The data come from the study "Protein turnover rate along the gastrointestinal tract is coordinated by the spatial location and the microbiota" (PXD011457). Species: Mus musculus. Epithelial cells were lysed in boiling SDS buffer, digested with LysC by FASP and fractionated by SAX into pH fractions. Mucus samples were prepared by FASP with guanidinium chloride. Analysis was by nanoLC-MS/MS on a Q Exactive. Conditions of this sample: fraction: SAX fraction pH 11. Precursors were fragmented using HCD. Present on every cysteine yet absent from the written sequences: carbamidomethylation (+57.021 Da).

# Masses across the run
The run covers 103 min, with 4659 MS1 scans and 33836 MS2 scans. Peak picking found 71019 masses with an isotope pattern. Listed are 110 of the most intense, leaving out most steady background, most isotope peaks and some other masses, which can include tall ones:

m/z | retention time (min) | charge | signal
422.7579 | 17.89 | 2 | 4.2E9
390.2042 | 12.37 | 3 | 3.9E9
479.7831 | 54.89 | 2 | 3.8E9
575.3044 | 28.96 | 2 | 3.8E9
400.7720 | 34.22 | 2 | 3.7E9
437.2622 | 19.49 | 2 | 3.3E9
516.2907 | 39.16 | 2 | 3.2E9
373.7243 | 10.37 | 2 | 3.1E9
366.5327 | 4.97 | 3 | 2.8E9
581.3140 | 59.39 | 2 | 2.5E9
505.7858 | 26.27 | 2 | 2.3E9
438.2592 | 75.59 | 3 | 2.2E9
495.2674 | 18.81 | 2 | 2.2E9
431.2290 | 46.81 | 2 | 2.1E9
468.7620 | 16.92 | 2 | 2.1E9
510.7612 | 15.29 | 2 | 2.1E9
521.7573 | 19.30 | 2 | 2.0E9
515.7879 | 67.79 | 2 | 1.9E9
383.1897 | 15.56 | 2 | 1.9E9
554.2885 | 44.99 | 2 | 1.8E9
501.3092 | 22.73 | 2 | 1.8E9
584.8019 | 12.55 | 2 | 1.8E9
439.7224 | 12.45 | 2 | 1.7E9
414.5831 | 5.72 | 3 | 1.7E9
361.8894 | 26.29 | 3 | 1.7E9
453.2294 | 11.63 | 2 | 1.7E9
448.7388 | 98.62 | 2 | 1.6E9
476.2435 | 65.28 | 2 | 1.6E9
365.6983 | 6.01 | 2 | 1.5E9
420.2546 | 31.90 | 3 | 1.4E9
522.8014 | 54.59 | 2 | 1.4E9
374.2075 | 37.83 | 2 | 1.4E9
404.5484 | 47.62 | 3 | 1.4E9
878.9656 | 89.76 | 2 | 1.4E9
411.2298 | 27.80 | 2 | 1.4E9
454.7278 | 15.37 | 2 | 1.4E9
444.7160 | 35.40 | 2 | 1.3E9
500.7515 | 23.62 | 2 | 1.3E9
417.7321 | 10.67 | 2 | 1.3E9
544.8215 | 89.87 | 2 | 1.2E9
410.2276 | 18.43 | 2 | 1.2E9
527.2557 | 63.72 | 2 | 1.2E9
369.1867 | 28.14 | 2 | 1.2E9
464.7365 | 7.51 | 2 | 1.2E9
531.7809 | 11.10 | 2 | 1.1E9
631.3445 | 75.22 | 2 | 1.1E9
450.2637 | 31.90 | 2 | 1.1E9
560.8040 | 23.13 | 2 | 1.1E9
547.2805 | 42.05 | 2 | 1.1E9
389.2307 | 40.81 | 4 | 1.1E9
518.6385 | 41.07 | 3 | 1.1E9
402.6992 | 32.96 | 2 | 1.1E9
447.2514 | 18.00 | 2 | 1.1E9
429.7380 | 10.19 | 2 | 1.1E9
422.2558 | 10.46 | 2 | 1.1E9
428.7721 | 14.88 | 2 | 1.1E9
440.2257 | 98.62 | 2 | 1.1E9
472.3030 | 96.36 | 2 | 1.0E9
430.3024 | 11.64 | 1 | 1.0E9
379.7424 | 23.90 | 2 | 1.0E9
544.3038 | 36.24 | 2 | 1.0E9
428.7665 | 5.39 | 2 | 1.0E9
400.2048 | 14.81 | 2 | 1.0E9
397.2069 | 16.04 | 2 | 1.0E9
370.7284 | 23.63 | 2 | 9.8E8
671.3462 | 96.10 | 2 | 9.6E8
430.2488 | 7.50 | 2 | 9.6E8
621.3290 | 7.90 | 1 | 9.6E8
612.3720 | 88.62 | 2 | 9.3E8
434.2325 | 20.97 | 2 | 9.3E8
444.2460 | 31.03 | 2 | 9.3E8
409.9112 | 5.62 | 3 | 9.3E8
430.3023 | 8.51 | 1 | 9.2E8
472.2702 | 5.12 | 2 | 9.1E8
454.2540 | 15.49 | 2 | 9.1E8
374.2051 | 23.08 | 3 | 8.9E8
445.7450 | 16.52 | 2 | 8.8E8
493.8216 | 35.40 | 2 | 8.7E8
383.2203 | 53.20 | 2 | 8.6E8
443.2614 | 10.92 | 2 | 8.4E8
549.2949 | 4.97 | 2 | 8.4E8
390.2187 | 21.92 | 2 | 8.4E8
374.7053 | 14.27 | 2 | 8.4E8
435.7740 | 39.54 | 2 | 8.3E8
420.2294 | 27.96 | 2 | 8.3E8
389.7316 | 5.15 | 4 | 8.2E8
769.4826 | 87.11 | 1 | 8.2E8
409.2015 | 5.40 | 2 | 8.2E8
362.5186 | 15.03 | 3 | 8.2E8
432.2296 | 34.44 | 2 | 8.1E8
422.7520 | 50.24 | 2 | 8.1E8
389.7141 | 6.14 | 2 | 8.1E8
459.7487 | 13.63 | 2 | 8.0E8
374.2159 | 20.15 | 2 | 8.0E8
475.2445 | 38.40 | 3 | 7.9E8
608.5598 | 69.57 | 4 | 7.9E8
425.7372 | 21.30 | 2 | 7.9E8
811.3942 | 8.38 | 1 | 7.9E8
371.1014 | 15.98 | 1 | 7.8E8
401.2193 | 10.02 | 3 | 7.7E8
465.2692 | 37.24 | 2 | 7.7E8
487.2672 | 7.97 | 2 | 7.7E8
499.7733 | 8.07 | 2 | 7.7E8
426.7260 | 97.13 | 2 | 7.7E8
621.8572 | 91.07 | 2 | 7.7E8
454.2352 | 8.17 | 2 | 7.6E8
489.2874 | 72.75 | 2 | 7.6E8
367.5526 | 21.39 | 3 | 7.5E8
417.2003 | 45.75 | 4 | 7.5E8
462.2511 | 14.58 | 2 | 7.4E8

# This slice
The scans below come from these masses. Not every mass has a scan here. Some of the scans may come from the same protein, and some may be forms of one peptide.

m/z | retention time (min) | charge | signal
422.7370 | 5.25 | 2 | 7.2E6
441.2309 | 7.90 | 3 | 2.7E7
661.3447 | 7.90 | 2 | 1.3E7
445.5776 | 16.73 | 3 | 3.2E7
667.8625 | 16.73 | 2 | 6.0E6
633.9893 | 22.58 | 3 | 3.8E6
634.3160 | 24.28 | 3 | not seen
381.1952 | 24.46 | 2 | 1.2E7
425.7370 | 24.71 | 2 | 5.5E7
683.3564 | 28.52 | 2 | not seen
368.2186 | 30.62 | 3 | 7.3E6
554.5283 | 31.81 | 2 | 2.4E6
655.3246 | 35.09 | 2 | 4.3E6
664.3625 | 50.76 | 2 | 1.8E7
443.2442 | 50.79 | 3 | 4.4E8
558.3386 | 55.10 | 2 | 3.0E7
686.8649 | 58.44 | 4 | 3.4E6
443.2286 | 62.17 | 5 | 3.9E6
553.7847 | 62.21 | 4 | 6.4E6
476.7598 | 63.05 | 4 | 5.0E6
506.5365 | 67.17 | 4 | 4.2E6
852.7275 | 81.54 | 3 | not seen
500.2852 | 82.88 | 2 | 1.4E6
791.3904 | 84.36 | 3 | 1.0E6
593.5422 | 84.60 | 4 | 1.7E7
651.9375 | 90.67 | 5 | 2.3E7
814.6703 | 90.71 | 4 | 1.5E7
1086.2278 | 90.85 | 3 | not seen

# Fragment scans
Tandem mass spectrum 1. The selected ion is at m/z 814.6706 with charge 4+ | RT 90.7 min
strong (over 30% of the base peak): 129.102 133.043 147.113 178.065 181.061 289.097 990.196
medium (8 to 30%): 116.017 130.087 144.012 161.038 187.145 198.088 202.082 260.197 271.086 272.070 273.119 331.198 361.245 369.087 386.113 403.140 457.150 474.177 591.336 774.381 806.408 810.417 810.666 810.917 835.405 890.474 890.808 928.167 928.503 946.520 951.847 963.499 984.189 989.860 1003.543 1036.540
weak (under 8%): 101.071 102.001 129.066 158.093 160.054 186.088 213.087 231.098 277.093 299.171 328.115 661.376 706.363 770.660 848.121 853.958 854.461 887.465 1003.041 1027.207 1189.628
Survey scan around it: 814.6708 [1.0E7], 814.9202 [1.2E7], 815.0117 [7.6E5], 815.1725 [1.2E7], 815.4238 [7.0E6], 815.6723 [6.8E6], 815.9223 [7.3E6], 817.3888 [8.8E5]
Peak labels: 101.071 [imm(Q)], 129.102 [y1-H2O], 130.087 [y1-NH3], 133.043 [a1], 147.113 [y1], 158.093 [int. NA-CO], 186.088 [int. NA], 213.087 [int. TE-H2O], 231.098 [int. TE], 260.197 [y2], 271.086 [b2-H2O], 272.070 [b2-NH3], 289.097 [b2], 299.171 [int. NAL], 361.245 [y3], 386.113 [b3-NH3], 403.140 [b3], 457.150 [b4-NH3], 474.177 [b4], 591.336 [y5], 706.363 [y6], 810.417 [precursor-NH3++++], 810.666 [precursor-NH3++++ 13C], 810.917 [precursor-NH3++++ 13C2], 835.405 [y7], 890.474 [y23+++], 890.808 [y23+++ 13C], 928.167 [y24+++], 928.503 [y24+++ 13C], 951.847 [y25+++], 963.499 [y8], 989.860 [y26+++], 990.196 [y26+++ 13C]
Potential peptides:
- CQNALQQVVARQGRPVVICDKEDTETIK (fairly high, 90%)
From: Glutamine--fructose-6-phosphate aminotransferase [isomerizing] 1 (Gfpt1, P47856)
Likely co-fragmented peptide: SNAVQELLPSCVPSK, charge 2, m/z 814.92; its peaks: 202.082 [b2], 273.119 [b3], 331.198 [y3], 774.381 [y7], 887.465 [y8]

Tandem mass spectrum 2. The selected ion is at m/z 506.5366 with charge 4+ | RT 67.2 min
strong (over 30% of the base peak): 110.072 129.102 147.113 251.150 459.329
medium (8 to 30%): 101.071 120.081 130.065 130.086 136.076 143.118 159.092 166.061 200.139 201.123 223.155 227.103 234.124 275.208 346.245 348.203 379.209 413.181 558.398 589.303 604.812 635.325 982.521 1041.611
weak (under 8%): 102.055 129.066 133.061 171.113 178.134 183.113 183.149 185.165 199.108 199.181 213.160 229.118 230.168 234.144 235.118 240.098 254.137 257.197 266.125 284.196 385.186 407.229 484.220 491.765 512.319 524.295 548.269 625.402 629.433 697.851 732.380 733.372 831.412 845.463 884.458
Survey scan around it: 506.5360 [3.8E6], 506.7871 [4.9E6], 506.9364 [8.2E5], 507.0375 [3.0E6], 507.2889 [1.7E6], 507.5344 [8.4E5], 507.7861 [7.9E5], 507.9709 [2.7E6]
Peak labels: 101.071 [imm(Q)], 102.055 [imm(E)], 110.072 [imm(H)], 129.102 [y1-H2O], 130.086 [y1-NH3], 143.118 [int. AV-CO], 147.113 [y1], 159.092 [imm(W)], 171.113 [int. AV], 185.165 [int. VL-CO], 199.108 [int. PE-CO], 200.139 [int. AK], 213.160 [int. VL], 223.155 [a2], 227.103 [int. PE], 230.168 [y4++], 235.118 [int. HP], 251.150 [b2], 254.137 [b4++], 257.197 [y2-H2O], 266.125 [int. HQ], 275.208 [y2], 284.196 [int. AVL], 346.245 [y3], 348.203 [int. PLH], 379.209 [b3], 385.186 [int. QQQ], 413.181 [int. PEW], 459.329 [y4], 484.220 [int. PEWA], 491.765 [b8++], 558.398 [y5], 604.812 [b10++], 629.433 [y6], 635.325 [b5], 697.851 [b11++], 732.380 [b6], 733.372 [b12++], 845.463 [b7], 982.521 [b8], 1041.611 [y9]
Potential peptides:
- LHQQQPLHPEWAVLAKK (high, 99%)
From: Methylmalonyl-CoA mutase, mitochondrial (Mmut, P16332)

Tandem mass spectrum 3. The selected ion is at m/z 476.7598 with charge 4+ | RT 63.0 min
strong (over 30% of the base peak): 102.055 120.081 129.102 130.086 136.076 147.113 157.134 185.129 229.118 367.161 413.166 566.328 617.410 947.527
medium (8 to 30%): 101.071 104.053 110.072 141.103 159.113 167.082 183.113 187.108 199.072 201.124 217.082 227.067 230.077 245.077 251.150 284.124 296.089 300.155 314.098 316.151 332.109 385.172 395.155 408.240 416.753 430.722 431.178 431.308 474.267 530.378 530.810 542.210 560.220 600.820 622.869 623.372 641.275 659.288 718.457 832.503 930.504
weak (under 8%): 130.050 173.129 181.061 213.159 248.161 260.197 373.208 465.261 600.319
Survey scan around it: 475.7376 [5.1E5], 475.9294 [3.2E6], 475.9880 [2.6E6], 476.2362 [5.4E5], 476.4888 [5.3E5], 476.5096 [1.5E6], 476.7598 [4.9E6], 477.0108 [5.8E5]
Peak labels: 102.055 [a1], 129.102 [y1-H2O], 130.086 [y1-NH3], 147.113 [y1], 157.134 [int. LA-CO], 159.113 [int. SV-CO], 185.129 [int. LA], 187.108 [int. SV], 201.124 [int. VE-CO], 213.159 [int. VL], 217.082 [a2], 227.067 [b2-H2O], 229.118 [int. VE], 230.077 [int. DN], 245.077 [b2], 300.155 [int. AID], 314.098 [b3-H2O], 316.151 [int. SVE], 332.109 [b3], 408.240 [y7-NH3++], 413.166 [b4-H2O], 416.753 [y7++], 431.178 [b4], 431.308 [y3], 465.261 [y8-H2O++], 474.267 [y8++], 530.378 [y4], 530.810 [y9++], 542.210 [b5-H2O], 560.220 [b5], 566.328 [y10++], 617.410 [y5], 622.869 [y11++], 623.372 [y11++ 13C], 641.275 [b6-H2O], 659.288 [b6], 718.457 [y6], 832.503 [y7], 930.504 [y8-NH3], 947.527 [y8]
Potential peptides:
- EDSVEVLAIDNTSVRKK at M+1 (high, 99%)
From: Methylmalonyl-CoA mutase, mitochondrial (Mmut, P16332)

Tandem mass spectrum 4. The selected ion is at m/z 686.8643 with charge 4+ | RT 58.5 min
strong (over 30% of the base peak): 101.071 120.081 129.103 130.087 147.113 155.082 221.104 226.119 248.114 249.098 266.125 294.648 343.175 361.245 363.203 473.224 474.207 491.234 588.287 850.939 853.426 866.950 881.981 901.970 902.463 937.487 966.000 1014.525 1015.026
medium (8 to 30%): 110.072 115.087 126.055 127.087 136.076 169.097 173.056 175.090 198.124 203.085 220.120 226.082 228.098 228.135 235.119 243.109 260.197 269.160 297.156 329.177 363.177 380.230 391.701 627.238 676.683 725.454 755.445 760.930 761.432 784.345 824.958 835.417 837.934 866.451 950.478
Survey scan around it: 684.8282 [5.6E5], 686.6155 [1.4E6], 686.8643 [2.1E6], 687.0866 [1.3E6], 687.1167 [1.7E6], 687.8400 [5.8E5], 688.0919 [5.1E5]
Peak labels: 101.071 [a1], 110.072 [imm(H)], 127.087 [int. PG-CO], 129.103 [y1-H2O], 130.087 [y1-NH3], 147.113 [y1], 155.082 [int. PG], 169.097 [int. PA], 198.124 [int. PQ-CO], 226.119 [int. PQ], 228.135 [int. QV], 235.119 [int. HP], 243.109 [int. QN], 248.114 [b2-H2O], 249.098 [b2-NH3], 260.197 [y2], 266.125 [b2], 294.648 [b5++], 297.156 [int. PAQ], 343.175 [b6++], 361.245 [y3], 363.177 [b3], 363.203 [int. PPPA], 391.701 [b7++], 473.224 [b4-H2O], 474.207 [b4-NH3], 491.234 [b4], 588.287 [b5], 725.454 [y7], 760.930 [y15++], 761.432 [y15++ 13C], 824.958 [y16++], 835.417 [b8-H2O], 853.426 [b8], 866.451 [b25+++], 881.981 [y17++]
Potential peptides:
- QHPQPPPAQNQNQVRSPGGPGPLTLK at M+1 (fairly high, 95%)
From: Zyxin (Zyx, Q62523)

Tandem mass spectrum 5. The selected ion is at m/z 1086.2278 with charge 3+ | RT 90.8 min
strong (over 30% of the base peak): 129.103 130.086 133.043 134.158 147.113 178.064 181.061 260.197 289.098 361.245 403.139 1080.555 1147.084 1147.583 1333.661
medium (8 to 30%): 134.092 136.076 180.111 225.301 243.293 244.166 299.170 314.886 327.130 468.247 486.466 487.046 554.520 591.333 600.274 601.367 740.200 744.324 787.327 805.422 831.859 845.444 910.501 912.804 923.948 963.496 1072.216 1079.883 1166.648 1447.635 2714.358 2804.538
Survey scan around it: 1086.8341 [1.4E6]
Peak labels: 129.103 [y1-H2O], 130.086 [y1-NH3], 133.043 [a1], 147.113 [y1], 260.197 [y2], 289.098 [b2], 299.170 [int. NAL], 361.245 [y3], 403.139 [b3], 591.333 [y5], 805.422 [b14++], 845.444 [b15-NH3++], 963.496 [y8], 1079.883 [precursor-H2O+++], 1080.555 [b19-H2O++], 1147.084 [b20++], 1147.583 [b20++ 13C]
Potential peptides:
- CQNALQQVVARQGRPVVICDKEDTETIK at M+1 (fairly high, 90%)
From: Glutamine--fructose-6-phosphate aminotransferase [isomerizing] 1 (Gfpt1, P47856)

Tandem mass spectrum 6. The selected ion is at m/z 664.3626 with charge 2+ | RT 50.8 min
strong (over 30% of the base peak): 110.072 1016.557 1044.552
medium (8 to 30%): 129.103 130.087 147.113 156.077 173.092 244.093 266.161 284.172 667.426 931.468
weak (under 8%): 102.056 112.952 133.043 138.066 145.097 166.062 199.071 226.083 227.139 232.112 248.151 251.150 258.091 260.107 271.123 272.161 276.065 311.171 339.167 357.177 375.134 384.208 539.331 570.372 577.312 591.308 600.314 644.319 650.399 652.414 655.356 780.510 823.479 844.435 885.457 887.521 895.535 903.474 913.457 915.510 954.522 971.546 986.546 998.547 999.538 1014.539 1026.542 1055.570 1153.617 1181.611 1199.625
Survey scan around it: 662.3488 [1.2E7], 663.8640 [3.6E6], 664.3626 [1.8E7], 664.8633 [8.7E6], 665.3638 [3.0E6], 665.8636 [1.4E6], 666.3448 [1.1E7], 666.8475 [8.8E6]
Peak labels: 102.056 [a1], 110.072 [imm(H)], 129.103 [y1-H2O], 130.087 [y1-NH3], 147.113 [y1], 226.083 [b2-H2O], 244.093 [b2], 251.150 [int. LH], 266.161 [y2-H2O], 284.172 [y2], 339.167 [b3-H2O], 357.177 [b3], 591.308 [b10++], 644.319 [b5], 655.356 [precursor-H2O++], 823.479 [y7-NH3], 844.435 [b7], 903.474 [a8], 913.457 [b8-H2O], 931.468 [b8], 954.522 [y8-NH3], 971.546 [y8], 1016.557 [a9], 1026.542 [b9-H2O], 1044.552 [b9], 1153.617 [a10], 1181.611 [b10]
Potential peptides:
- ENIMRLSSLHK (high, 99%)
From: UDP-glucuronosyltransferase 1A7 (Ugt1a7, Q6ZQM8) (or a close relative)
Likely co-fragmented peptide: TAVCDIPPRGLK, charge 2, m/z 663.86; its peaks: 173.092 [b2], 272.161 [b3], 570.372 [y5], 667.426 [y6], 780.510 [y7], 895.535 [y8], 1055.570 [y9]

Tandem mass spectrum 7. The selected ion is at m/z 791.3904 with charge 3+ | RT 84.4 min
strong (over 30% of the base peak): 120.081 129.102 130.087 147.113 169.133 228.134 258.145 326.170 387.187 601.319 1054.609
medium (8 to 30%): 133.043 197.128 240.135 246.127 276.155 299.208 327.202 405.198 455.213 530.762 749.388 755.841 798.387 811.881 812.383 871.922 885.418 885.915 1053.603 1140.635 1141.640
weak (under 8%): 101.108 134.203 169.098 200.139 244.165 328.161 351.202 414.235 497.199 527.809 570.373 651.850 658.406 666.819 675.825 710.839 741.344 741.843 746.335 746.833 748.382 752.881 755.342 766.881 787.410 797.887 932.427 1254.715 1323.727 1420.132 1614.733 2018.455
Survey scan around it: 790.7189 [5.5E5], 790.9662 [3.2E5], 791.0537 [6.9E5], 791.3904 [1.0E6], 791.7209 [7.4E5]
Peak labels: 101.108 [a1], 120.081 [imm(F)], 129.102 [y1-H2O], 130.087 [y1-NH3], 133.043 [imm(C(cam))], 147.113 [y1], 169.098 [b2-NH3], 258.145 [y2-H2O], 276.155 [y2], 326.170 [int. PVE], 387.187 [y3-H2O], 405.198 [y3], 455.213 [int. PVEE], 530.762 [b10++], 601.319 [y5], 666.819 [b13-NH3++], 746.335 [b14-H2O++], 746.833 [b14-NH3++], 748.382 [y6], 749.388 [y6 13C], 755.342 [b14++], 755.841 [b14++ 13C], 811.881 [b15++], 812.383 [b15++ 13C], 885.418 [b16++], 885.915 [b16++ 13C]
Potential peptides:
- KGSCGLSRVDSTTCLFPVEEK at M+2 (fairly high, 90%)
From: Glutamine--fructose-6-phosphate aminotransferase [isomerizing] 1 (Gfpt1, P47856)

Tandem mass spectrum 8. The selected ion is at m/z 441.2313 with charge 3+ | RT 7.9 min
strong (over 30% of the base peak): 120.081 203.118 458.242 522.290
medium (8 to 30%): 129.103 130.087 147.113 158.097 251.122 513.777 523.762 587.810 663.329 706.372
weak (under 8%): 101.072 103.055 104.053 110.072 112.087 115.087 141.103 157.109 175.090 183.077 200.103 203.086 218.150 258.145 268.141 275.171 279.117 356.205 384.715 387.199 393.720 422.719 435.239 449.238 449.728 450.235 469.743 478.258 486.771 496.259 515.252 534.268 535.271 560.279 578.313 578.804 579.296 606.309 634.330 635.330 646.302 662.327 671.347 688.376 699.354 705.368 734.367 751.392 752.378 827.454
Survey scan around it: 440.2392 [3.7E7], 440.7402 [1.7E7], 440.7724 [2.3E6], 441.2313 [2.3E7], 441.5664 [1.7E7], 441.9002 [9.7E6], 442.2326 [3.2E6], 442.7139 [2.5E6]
Peak labels: 101.072 [imm(Q)], 104.053 [imm(M)], 112.087 [imm(R-NH3)], 120.081 [imm(F)], 129.103 [y1-H2O], 130.087 [y1-NH3], 147.113 [y1], 175.090 [int. MA-CO], 200.103 [int. AQ], 203.086 [int. MA], 251.122 [a2], 258.145 [y2-H2O], 279.117 [b2], 356.205 [int. AQR], 478.258 [y7-NH3++], 486.771 [y7++], 513.777 [y8-NH3++], 515.252 [b8-NH3++], 522.290 [y8++], 578.804 [y9-H2O++], 587.810 [y9++], 671.347 [y5-NH3], 688.376 [y5], 827.454 [y6-NH3]
Potential peptides:
- FMAQRQQREK (high, 99%)
From: Gamma-adducin (Add3, Q9QYB5)

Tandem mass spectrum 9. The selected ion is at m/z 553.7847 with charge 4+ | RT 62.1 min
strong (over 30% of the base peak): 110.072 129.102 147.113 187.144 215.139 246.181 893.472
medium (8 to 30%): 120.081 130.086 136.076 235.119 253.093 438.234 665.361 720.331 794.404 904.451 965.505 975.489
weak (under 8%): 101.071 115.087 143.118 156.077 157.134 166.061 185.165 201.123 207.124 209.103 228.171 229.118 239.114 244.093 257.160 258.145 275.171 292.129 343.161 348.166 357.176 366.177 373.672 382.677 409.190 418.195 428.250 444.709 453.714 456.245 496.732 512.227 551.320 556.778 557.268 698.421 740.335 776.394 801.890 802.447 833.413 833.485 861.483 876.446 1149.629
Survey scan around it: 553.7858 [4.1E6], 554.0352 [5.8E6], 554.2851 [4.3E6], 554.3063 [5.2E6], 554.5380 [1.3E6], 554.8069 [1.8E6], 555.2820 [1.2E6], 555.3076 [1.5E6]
Peak labels: 110.072 [imm(H)], 120.081 [imm(F)], 129.102 [y1-H2O], 130.086 [y1-NH3], 136.076 [imm(Y)], 147.113 [y1], 201.123 [a2], 228.171 [y2-H2O], 229.118 [b2], 246.181 [y2], 292.129 [int. GFS], 348.166 [b3-H2O], 366.177 [b3], 496.732 [b9++], 740.335 [b7-H2O], 802.447 [y7], 965.505 [y8], 1149.629 [y10]
Potential peptides:
- IDHTGFSPHAAIYSTRPDVK (fairly high, 90%)
From: Gamma-adducin (Add3, Q9QYB5)

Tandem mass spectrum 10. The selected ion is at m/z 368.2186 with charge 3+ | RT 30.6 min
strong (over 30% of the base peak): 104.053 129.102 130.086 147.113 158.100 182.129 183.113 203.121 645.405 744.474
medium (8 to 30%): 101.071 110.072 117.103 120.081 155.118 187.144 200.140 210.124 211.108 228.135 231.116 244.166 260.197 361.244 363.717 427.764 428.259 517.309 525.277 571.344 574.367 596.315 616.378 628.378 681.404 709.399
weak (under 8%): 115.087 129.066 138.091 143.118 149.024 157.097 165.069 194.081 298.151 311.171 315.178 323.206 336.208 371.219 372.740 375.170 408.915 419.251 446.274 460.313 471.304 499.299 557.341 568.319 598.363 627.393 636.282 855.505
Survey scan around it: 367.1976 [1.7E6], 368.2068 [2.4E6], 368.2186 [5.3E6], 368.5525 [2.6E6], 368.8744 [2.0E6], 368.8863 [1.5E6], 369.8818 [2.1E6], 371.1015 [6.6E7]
Peak labels: 101.071 [imm(Q)], 104.053 [imm(M)], 129.102 [y1-H2O], 130.086 [y1-NH3], 147.113 [y1], 200.140 [int. VQ-CO], 203.121 [a2], 228.135 [int. VQ], 231.116 [b2], 260.197 [y2], 315.178 [int. ASR], 323.206 [y6++], 372.740 [y7++], 427.764 [y8-H2O++], 428.259 [y8-NH3++], 557.341 [y5-NH3], 574.367 [y5], 627.393 [y6-H2O], 628.378 [y6-NH3], 645.405 [y6], 744.474 [y7], 855.505 [y8-NH3]
Potential peptides:
- MVQVASRALK (high, 99%)
From: Xanthine dehydrogenase/oxidase (Xdh, Q00519)

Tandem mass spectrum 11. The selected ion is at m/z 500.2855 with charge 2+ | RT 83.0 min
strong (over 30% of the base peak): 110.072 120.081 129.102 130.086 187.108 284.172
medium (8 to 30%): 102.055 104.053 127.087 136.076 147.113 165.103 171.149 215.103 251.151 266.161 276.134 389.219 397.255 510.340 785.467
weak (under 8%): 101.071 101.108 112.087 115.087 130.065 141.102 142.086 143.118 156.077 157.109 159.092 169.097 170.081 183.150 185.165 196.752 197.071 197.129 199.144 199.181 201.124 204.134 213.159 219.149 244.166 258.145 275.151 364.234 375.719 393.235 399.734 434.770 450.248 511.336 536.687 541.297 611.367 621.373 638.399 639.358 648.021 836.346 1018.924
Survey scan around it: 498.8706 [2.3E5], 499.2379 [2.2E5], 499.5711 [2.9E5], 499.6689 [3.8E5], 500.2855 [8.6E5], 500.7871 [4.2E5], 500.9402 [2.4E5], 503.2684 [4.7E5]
Peak labels: 101.071 [imm(Q)], 101.108 [imm(K)], 110.072 [imm(H)], 120.081 [imm(F)], 129.102 [y1-H2O], 130.086 [y1-NH3], 147.113 [y1], 187.108 [a2], 215.103 [b2], 251.151 [int. IH], 266.161 [y2-H2O], 276.134 [int. FQ], 284.172 [y2], 364.234 [int. LIH], 389.219 [int. FQL], 393.235 [y6++], 397.255 [y3], 510.340 [y4], 621.373 [y5-NH3], 638.399 [y5], 785.467 [y6]
Potential peptides:
- DVFQLIHK (high, 99%)
From: Vacuolar protein sorting-associated protein 41 homolog (Vps41, Q5KU39)

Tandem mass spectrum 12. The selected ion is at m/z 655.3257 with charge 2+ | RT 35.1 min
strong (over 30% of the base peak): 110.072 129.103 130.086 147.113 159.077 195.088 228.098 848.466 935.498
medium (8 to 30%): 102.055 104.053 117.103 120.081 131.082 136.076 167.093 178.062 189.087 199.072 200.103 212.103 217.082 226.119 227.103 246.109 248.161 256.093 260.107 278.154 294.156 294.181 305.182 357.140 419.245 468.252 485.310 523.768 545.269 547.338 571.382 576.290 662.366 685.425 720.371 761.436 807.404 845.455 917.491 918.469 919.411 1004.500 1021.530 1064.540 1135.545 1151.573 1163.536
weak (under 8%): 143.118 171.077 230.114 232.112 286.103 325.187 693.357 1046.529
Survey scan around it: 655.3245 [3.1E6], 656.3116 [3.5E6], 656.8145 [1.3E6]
Peak labels: 102.055 [imm(E)], 104.053 [imm(M)], 129.103 [y1-H2O], 130.086 [y1-NH3], 131.082 [a2], 147.113 [y1], 159.077 [b2], 189.087 [int. SE-CO], 199.072 [int. SE-H2O], 217.082 [int. SE], 228.098 [b3-H2O], 246.109 [b3], 278.154 [y2], 357.140 [b4-H2O], 468.252 [y8++], 523.768 [y9-H2O++], 547.338 [y4], 576.290 [y10++], 662.366 [y5], 761.436 [y6], 848.466 [y7], 917.491 [y8-H2O], 918.469 [y8-NH3], 919.411 [b9], 935.498 [y8], 1046.529 [y9-H2O], 1064.540 [y9], 1135.545 [a11], 1151.573 [y10], 1163.536 [b11]
Potential peptides:
- TGSESSVDRLMK (high, 99%)
From: Coatomer subunit gamma-2 (Copg2, Q9QXK3)

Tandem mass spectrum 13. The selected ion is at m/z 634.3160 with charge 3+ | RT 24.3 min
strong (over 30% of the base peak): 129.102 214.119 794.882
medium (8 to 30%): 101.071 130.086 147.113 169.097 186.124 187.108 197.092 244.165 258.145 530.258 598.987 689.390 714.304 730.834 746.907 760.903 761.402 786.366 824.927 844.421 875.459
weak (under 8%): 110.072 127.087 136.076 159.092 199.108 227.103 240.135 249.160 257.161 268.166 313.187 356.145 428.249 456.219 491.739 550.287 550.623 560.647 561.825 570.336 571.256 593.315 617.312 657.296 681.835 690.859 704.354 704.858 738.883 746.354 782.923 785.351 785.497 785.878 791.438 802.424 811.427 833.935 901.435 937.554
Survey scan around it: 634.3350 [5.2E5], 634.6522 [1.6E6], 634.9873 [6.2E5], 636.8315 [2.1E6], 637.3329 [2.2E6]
Peak labels: 129.102 [y1-H2O], 130.086 [y1-NH3], 147.113 [y1], 186.124 [a2], 197.092 [b2-NH3], 199.108 [int. PE-CO], 214.119 [b2], 227.103 [int. PE], 313.187 [b3], 356.145 [int. PEE], 530.258 [y14+++], 570.336 [y5-H2O], 617.312 [y11++], 657.296 [b12++], 681.835 [y12++], 689.390 [y6], 714.304 [int. PEESRN[+0.9840]], 746.354 [y13++], 785.878 [y14-H2O++], 786.366 [y14-NH3++], 794.882 [y14++], 844.421 [y15++], 875.459 [y8], 901.435 [y16++]
Potential peptides:
- VNVPEESRN[+0.9840]GETSPRTK (high, 98%)
From: Gamma-adducin (Add3, Q9QYB5)

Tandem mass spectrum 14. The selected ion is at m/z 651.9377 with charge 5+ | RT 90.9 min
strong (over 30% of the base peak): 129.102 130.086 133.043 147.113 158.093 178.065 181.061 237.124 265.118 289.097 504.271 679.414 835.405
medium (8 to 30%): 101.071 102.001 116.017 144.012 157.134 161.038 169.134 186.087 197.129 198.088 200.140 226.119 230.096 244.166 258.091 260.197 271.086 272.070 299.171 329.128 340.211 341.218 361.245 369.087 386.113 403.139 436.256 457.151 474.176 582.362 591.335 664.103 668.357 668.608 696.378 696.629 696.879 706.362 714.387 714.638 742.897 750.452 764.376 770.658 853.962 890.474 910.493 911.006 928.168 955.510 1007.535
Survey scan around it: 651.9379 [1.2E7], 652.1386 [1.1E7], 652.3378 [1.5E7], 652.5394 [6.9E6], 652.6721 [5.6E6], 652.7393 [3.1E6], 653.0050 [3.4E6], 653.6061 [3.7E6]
Same neutral mass as scan 1, in a different charge state and at about the same time. Shared peaks include that scan's y1, y2, y3, y5, y6, y7, y23+++ and y24+++.
Peak labels: 101.071 [imm(Q)], 129.102 [y1-H2O], 130.086 [y1-NH3], 133.043 [a1], 147.113 [y1], 260.197 [y2], 271.086 [b2-H2O], 272.070 [b2-NH3], 289.097 [b2], 299.171 [int. NAL], 361.245 [y3], 386.113 [b3-NH3], 403.139 [b3], 457.151 [b4-NH3], 474.176 [b4], 591.335 [y5], 706.362 [y6], 835.405 [y7], 890.474 [y23+++], 928.168 [y24+++]
Potential peptides:
- CQNALQQVVARQGRPVVICDKEDTETIK (fairly high, 90%)
From: Glutamine--fructose-6-phosphate aminotransferase [isomerizing] 1 (Gfpt1, P47856)

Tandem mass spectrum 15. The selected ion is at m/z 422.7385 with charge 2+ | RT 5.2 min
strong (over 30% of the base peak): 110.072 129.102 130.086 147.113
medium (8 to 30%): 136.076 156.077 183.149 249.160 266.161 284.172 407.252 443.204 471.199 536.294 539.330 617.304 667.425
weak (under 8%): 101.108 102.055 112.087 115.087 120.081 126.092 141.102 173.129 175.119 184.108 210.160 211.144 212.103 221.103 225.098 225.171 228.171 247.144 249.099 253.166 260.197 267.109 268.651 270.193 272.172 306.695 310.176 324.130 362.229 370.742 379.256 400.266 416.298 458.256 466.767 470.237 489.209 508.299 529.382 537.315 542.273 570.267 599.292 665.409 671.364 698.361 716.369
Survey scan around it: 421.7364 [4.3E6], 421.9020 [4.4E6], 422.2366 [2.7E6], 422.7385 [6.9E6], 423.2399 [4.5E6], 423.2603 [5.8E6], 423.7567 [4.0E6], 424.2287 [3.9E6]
Peak labels: 101.108 [a1], 102.055 [imm(E)], 110.072 [imm(H)], 120.081 [imm(F)], 129.102 [y1-H2O], 130.086 [y1-NH3], 147.113 [y1], 210.160 [b2-H2O], 211.144 [b2-NH3], 228.171 [b2], 266.161 [y2-H2O], 284.172 [y2], 324.130 [int. GEH], 470.237 [y4], 471.199 [int. FGEH], 599.292 [y5-H2O], 617.304 [y5], 698.361 [b6], 716.369 [y6]
Potential peptides:
- KVFGEHK (high, 99%)
From: Methylmalonyl-CoA mutase, mitochondrial (Mmut, P16332)

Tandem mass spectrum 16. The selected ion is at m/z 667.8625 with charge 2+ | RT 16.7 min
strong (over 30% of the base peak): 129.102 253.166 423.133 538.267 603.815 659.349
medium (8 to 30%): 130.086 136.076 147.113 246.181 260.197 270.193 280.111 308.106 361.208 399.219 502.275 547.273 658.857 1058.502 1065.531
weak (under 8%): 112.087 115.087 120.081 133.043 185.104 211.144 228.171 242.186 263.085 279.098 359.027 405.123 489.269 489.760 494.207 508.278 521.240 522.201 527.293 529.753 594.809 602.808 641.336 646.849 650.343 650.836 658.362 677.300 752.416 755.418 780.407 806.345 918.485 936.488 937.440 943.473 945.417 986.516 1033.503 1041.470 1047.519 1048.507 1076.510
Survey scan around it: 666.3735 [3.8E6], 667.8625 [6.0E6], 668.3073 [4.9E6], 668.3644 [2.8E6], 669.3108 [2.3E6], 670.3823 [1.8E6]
Peak labels: 112.087 [imm(R-NH3)], 129.102 [y1-H2O], 130.086 [y1-NH3], 136.076 [imm(Y)], 147.113 [y1], 242.186 [y2-H2O], 253.166 [b2-NH3], 260.197 [y2], 270.193 [b2], 279.098 [int. YD], 399.219 [b6++], 527.293 [b4], 529.753 [b8-NH3++], 538.267 [b8++], 594.809 [b9++], 602.808 [y9-NH3++], 641.336 [b5], 658.857 [precursor-H2O++], 659.349 [precursor-NH3++], 780.407 [b6-NH3], 918.485 [y7-H2O], 936.488 [y7], 943.473 [b7-NH3], 1047.519 [y8-H2O], 1048.507 [y8-NH3], 1058.502 [b8-NH3], 1065.531 [y8]
Potential peptides:
- IREQNRYDLK (high, 99%)
From: Gamma-adducin (Add3, Q9QYB5)

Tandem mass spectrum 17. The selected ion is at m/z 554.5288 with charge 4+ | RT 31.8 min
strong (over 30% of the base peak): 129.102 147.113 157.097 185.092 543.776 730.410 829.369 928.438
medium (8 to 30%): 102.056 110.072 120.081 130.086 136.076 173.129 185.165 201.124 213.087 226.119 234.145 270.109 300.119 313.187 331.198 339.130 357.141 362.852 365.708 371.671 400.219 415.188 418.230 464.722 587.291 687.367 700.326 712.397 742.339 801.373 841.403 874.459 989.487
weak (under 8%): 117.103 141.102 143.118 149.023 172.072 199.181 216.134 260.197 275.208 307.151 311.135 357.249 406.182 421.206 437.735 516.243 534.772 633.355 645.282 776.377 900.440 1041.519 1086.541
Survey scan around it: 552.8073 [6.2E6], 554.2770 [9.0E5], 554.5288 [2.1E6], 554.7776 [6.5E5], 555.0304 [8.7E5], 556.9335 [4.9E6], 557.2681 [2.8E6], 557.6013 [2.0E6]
Peak labels: 102.056 [imm(E)], 129.102 [y1-H2O], 130.086 [y1-NH3], 147.113 [y1], 157.097 [a2], 173.129 [int. LS-CO], 185.092 [b2], 201.124 [int. LS], 213.087 [int. PD], 216.134 [y2-H2O], 234.145 [y2], 270.109 [int. PDG], 300.119 [int. SPD], 313.187 [y3-H2O], 331.198 [y3], 357.141 [int. SPDG], 362.852 [y11+++], 365.708 [y7++], 400.219 [y4-H2O], 406.182 [b7-H2O++], 415.188 [b7++], 418.230 [y4], 437.735 [y9++], 464.722 [b8++], 516.243 [int. ERTE], 534.772 [y11-H2O++], 543.776 [y11++], 587.291 [y12++], 633.355 [y6], 700.326 [b6], 712.397 [y7-H2O], 730.410 [y7], 742.339 [int. PERTEE], 801.373 [a7], 829.369 [b7], 874.459 [y9], 900.440 [a8], 928.438 [b8], 989.487 [y10], 1041.519 [b9], 1086.541 [y11]
Potential peptides:
- SPERTEEVLSPDGSPSKSPSK at M+1 (high, 99%)
From: Gamma-adducin (Add3, Q9QYB5)

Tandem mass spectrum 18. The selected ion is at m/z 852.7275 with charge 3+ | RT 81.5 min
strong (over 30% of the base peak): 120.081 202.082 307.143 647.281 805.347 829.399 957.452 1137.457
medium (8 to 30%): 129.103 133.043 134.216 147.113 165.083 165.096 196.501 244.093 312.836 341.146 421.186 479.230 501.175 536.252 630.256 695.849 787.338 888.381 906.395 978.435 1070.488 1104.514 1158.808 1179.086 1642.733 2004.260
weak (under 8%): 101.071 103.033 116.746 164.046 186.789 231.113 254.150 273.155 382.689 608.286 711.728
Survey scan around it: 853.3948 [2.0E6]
Peak labels: 101.071 [imm(Q)], 120.081 [imm(F)], 129.103 [y1-H2O], 133.043 [imm(C(cam))], 147.113 [y1], 244.093 [int. DQ], 307.143 [y2], 341.146 [int. PEN], 421.186 [y3], 479.230 [b8++], 501.175 [int. PENC], 630.256 [y5-NH3], 647.281 [y5], 787.338 [y7-H2O], 805.347 [y7], 829.399 [b7], 888.381 [y8-H2O], 906.395 [y8], 957.452 [b8], 1104.514 [b9], 1137.457 [y10]
Potential peptides:
- IRNACVDQFTTLCATGTPENCK (fairly high, 90%)
From: Xanthine dehydrogenase/oxidase (Xdh, Q00519)

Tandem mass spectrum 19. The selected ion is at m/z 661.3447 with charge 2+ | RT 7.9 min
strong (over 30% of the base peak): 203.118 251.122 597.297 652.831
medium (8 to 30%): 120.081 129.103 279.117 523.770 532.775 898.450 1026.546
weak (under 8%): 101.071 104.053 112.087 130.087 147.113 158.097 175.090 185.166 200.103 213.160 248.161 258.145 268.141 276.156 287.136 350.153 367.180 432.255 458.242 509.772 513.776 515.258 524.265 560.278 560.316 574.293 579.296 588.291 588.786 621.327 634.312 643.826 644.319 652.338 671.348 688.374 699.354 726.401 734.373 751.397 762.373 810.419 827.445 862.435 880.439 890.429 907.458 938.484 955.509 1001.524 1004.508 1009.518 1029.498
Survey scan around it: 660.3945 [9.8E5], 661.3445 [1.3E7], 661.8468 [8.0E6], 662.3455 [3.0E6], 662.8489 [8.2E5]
Same neutral mass as scan 8, at another charge and at about the same time. Shared peaks include scan 8's b2, y1 and y5.
Peak labels: 101.071 [imm(Q)], 104.053 [imm(M)], 112.087 [imm(R-NH3)], 120.081 [imm(F)], 129.103 [y1-H2O], 130.087 [y1-NH3], 147.113 [y1], 200.103 [int. AQ], 251.122 [a2], 258.145 [y2-H2O], 276.156 [y2], 279.117 [b2], 350.153 [b3], 432.255 [y3], 513.776 [y8-NH3++], 515.258 [b8-NH3++], 523.770 [b8++], 560.316 [y4], 588.291 [b9++], 634.312 [b5], 652.338 [precursor-H2O++], 652.831 [precursor-NH3++], 671.348 [y5-NH3], 688.374 [y5], 734.373 [a6], 762.373 [b6], 827.445 [y6-NH3], 862.435 [a7], 890.429 [b7], 955.509 [y7-NH3], 1026.546 [y8-NH3], 1029.498 [b8-NH3]
Potential peptides:
- FMAQRQQREK (high, 99%)
From: Gamma-adducin (Add3, Q9QYB5)

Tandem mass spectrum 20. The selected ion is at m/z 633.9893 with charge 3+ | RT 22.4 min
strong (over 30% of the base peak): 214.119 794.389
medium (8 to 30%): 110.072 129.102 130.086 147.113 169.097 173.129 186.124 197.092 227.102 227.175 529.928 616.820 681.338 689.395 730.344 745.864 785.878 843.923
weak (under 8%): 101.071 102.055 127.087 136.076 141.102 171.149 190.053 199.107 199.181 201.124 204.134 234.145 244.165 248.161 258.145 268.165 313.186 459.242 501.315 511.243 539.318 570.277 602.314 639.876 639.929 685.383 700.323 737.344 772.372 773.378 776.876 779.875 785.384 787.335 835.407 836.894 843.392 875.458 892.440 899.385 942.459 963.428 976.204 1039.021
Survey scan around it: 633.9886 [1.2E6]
Compared with scan 13, this peptide measures about 0.98 Da lighter. Shared peaks include scan 13's b2, b3, y1, y6 and y8. Moved by the same mass, divided by the ion's charge: that scan's y11++ to 616.820, y12++ to 681.338, y13++ to 745.864, y14++ to 794.389, y14+++ to 529.928.
Peak labels: 102.055 [imm(E)], 129.102 [y1-H2O], 130.086 [y1-NH3], 147.113 [y1], 186.124 [a2], 197.092 [b2-NH3], 199.107 [int. PE-CO], 214.119 [b2], 227.102 [int. PE], 248.161 [y2], 313.186 [b3], 501.315 [y4], 529.928 [y14+++], 616.820 [y11++], 681.338 [y12++], 689.395 [y6], 700.323 [b13++], 737.344 [b7-H2O], 745.864 [y13++], 785.384 [y14-H2O++], 785.878 [y14-NH3++], 794.389 [y14++], 835.407 [y15-NH3++], 843.923 [y15++], 875.458 [y8]
Potential peptides:
- VNVPEESRNGETSPRTK (high, 99%)
From: Gamma-adducin (Add3, Q9QYB5)

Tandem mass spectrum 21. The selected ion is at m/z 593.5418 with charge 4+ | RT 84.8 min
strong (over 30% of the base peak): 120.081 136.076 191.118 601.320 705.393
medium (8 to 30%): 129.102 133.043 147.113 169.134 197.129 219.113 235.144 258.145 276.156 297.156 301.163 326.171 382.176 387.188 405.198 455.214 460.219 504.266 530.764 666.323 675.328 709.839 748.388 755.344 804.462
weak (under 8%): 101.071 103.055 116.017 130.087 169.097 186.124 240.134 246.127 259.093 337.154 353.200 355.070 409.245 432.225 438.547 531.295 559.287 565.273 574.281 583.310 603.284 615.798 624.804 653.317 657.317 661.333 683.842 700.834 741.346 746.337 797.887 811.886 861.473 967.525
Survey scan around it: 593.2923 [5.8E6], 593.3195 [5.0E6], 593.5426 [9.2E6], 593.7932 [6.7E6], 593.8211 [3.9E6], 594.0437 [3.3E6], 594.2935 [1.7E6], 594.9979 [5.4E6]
Peak labels: 120.081 [imm(F)], 129.102 [y1-H2O], 130.087 [y1-NH3], 133.043 [imm(C(cam))], 147.113 [y1], 169.097 [b2-NH3], 169.134 [int. PV-CO], 186.124 [b2], 197.129 [int. PV], 258.145 [y2-H2O], 259.093 [int. EE], 276.156 [y2], 301.163 [y5++], 326.171 [int. PVE], 337.154 [b7-NH3++], 387.188 [y3-H2O], 405.198 [y3], 455.214 [int. PVEE], 504.266 [y4], 530.764 [b10++], 565.273 [b11-H2O++], 574.281 [b11++], 583.310 [y5-H2O], 601.320 [y5], 615.798 [b12-H2O++], 624.804 [b12++], 666.323 [b13-H2O++], 675.328 [b13++], 746.337 [b14-H2O++], 748.388 [y6], 755.344 [b14++], 811.886 [b15++], 861.473 [y7]
Potential peptides:
- KGSCGLSRVDSTTCLFPVEEK at M+1 (high, 99%)
From: Glutamine--fructose-6-phosphate aminotransferase [isomerizing] 1 (Gfpt1, P47856)

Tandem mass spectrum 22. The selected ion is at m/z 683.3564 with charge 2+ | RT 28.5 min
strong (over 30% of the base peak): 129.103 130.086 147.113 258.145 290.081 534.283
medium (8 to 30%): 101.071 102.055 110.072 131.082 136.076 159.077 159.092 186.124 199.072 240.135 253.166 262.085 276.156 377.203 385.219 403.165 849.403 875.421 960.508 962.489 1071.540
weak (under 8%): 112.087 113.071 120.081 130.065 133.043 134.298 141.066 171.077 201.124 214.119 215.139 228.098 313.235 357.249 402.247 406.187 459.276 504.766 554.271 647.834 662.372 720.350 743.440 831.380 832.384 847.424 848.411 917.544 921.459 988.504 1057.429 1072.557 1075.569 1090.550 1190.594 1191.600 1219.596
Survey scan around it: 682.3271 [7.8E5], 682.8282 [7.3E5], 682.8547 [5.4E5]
Peak labels: 102.055 [imm(E)], 112.087 [imm(R-NH3)], 129.103 [y1-H2O], 130.086 [y1-NH3], 131.082 [a2], 141.066 [b2-H2O], 147.113 [y1], 159.077 [b2], 228.098 [b3-H2O], 258.145 [y2-H2O], 276.156 [y2], 377.203 [y3], 459.276 [y8++], 662.372 [y6], 847.424 [a9], 875.421 [b9], 917.544 [y8], 960.508 [a10], 988.504 [b10], 1071.540 [b11-H2O]
Potential peptides:
- ASSSDVRTAITEK at M+1 (fairly high, 90%)

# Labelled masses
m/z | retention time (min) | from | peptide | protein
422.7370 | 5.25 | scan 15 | KVFGEHK | Mmut
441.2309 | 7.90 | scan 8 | FMAQRQQREK | Add3
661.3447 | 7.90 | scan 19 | FMAQRQQREK | Add3
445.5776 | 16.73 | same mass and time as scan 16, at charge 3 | IREQNRYDLK | Add3
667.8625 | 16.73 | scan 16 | IREQNRYDLK | Add3
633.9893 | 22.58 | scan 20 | VNVPEESRNGETSPRTK | Add3
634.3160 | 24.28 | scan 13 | VNVPEESRN[+0.9840]GETSPRTK | Add3
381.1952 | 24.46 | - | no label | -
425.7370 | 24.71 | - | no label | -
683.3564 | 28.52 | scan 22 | ASSSDVRTAITEK at M+1 | -
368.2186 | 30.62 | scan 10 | MVQVASRALK | Xdh
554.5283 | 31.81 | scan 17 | SPERTEEVLSPDGSPSKSPSK at M+1 | Add3
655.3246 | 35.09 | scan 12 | TGSESSVDRLMK | Copg2
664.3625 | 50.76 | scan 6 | ENIMRLSSLHK | Ugt1a7 (or a close relative)
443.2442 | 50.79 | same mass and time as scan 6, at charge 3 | ENIMRLSSLHK | Ugt1a7 (or a close relative)
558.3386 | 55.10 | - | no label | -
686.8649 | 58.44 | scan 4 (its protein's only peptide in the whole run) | QHPQPPPAQNQNQVRSPGGPGPLTLK at M+1 | Zyx (rests on one peptide)
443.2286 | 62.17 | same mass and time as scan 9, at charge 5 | IDHTGFSPHAAIYSTRPDVK | Add3
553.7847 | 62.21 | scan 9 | IDHTGFSPHAAIYSTRPDVK | Add3
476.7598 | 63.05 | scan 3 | EDSVEVLAIDNTSVRKK at M+1 | Mmut
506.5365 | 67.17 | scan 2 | LHQQQPLHPEWAVLAKK | Mmut
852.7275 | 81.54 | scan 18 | IRNACVDQFTTLCATGTPENCK | Xdh
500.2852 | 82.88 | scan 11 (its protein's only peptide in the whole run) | DVFQLIHK | Vps41 (rests on one peptide)
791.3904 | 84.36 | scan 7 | KGSCGLSRVDSTTCLFPVEEK at M+2 | Gfpt1
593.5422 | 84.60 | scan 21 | KGSCGLSRVDSTTCLFPVEEK at M+1 | Gfpt1
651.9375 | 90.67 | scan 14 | CQNALQQVVARQGRPVVICDKEDTETIK | Gfpt1
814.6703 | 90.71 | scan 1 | CQNALQQVVARQGRPVVICDKEDTETIK | Gfpt1
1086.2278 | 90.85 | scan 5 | CQNALQQVVARQGRPVVICDKEDTETIK at M+1 | Gfpt1

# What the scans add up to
- Scans 1, 5, 7, 14 and 21: 2 peptides of Glutamine--fructose-6-phosphate aminotransferase [isomerizing] 1 (Gfpt1, P47856). These scans cover residues 249-269 and 618-645 of its 697 residues.
- Scans 2, 3 and 15: 3 peptides of Methylmalonyl-CoA mutase, mitochondrial (Mmut, P16332). These scans cover residues 31-47, 495-511 and 569-575 of its 748 residues.
- Scans 8, 9, 13, 16, 17, 19 and 20: 5 peptides of Gamma-adducin (Add3, Q9QYB5). These scans cover residues 208-227, 427-436, 449-465, 508-517 and 664-684 of its 706 residues.
- Scans 10 and 18: 2 peptides of Xanthine dehydrogenase/oxidase (Xdh, Q00519). These scans cover residues 1049-1058 and 1308-1329 of its 1335 residues.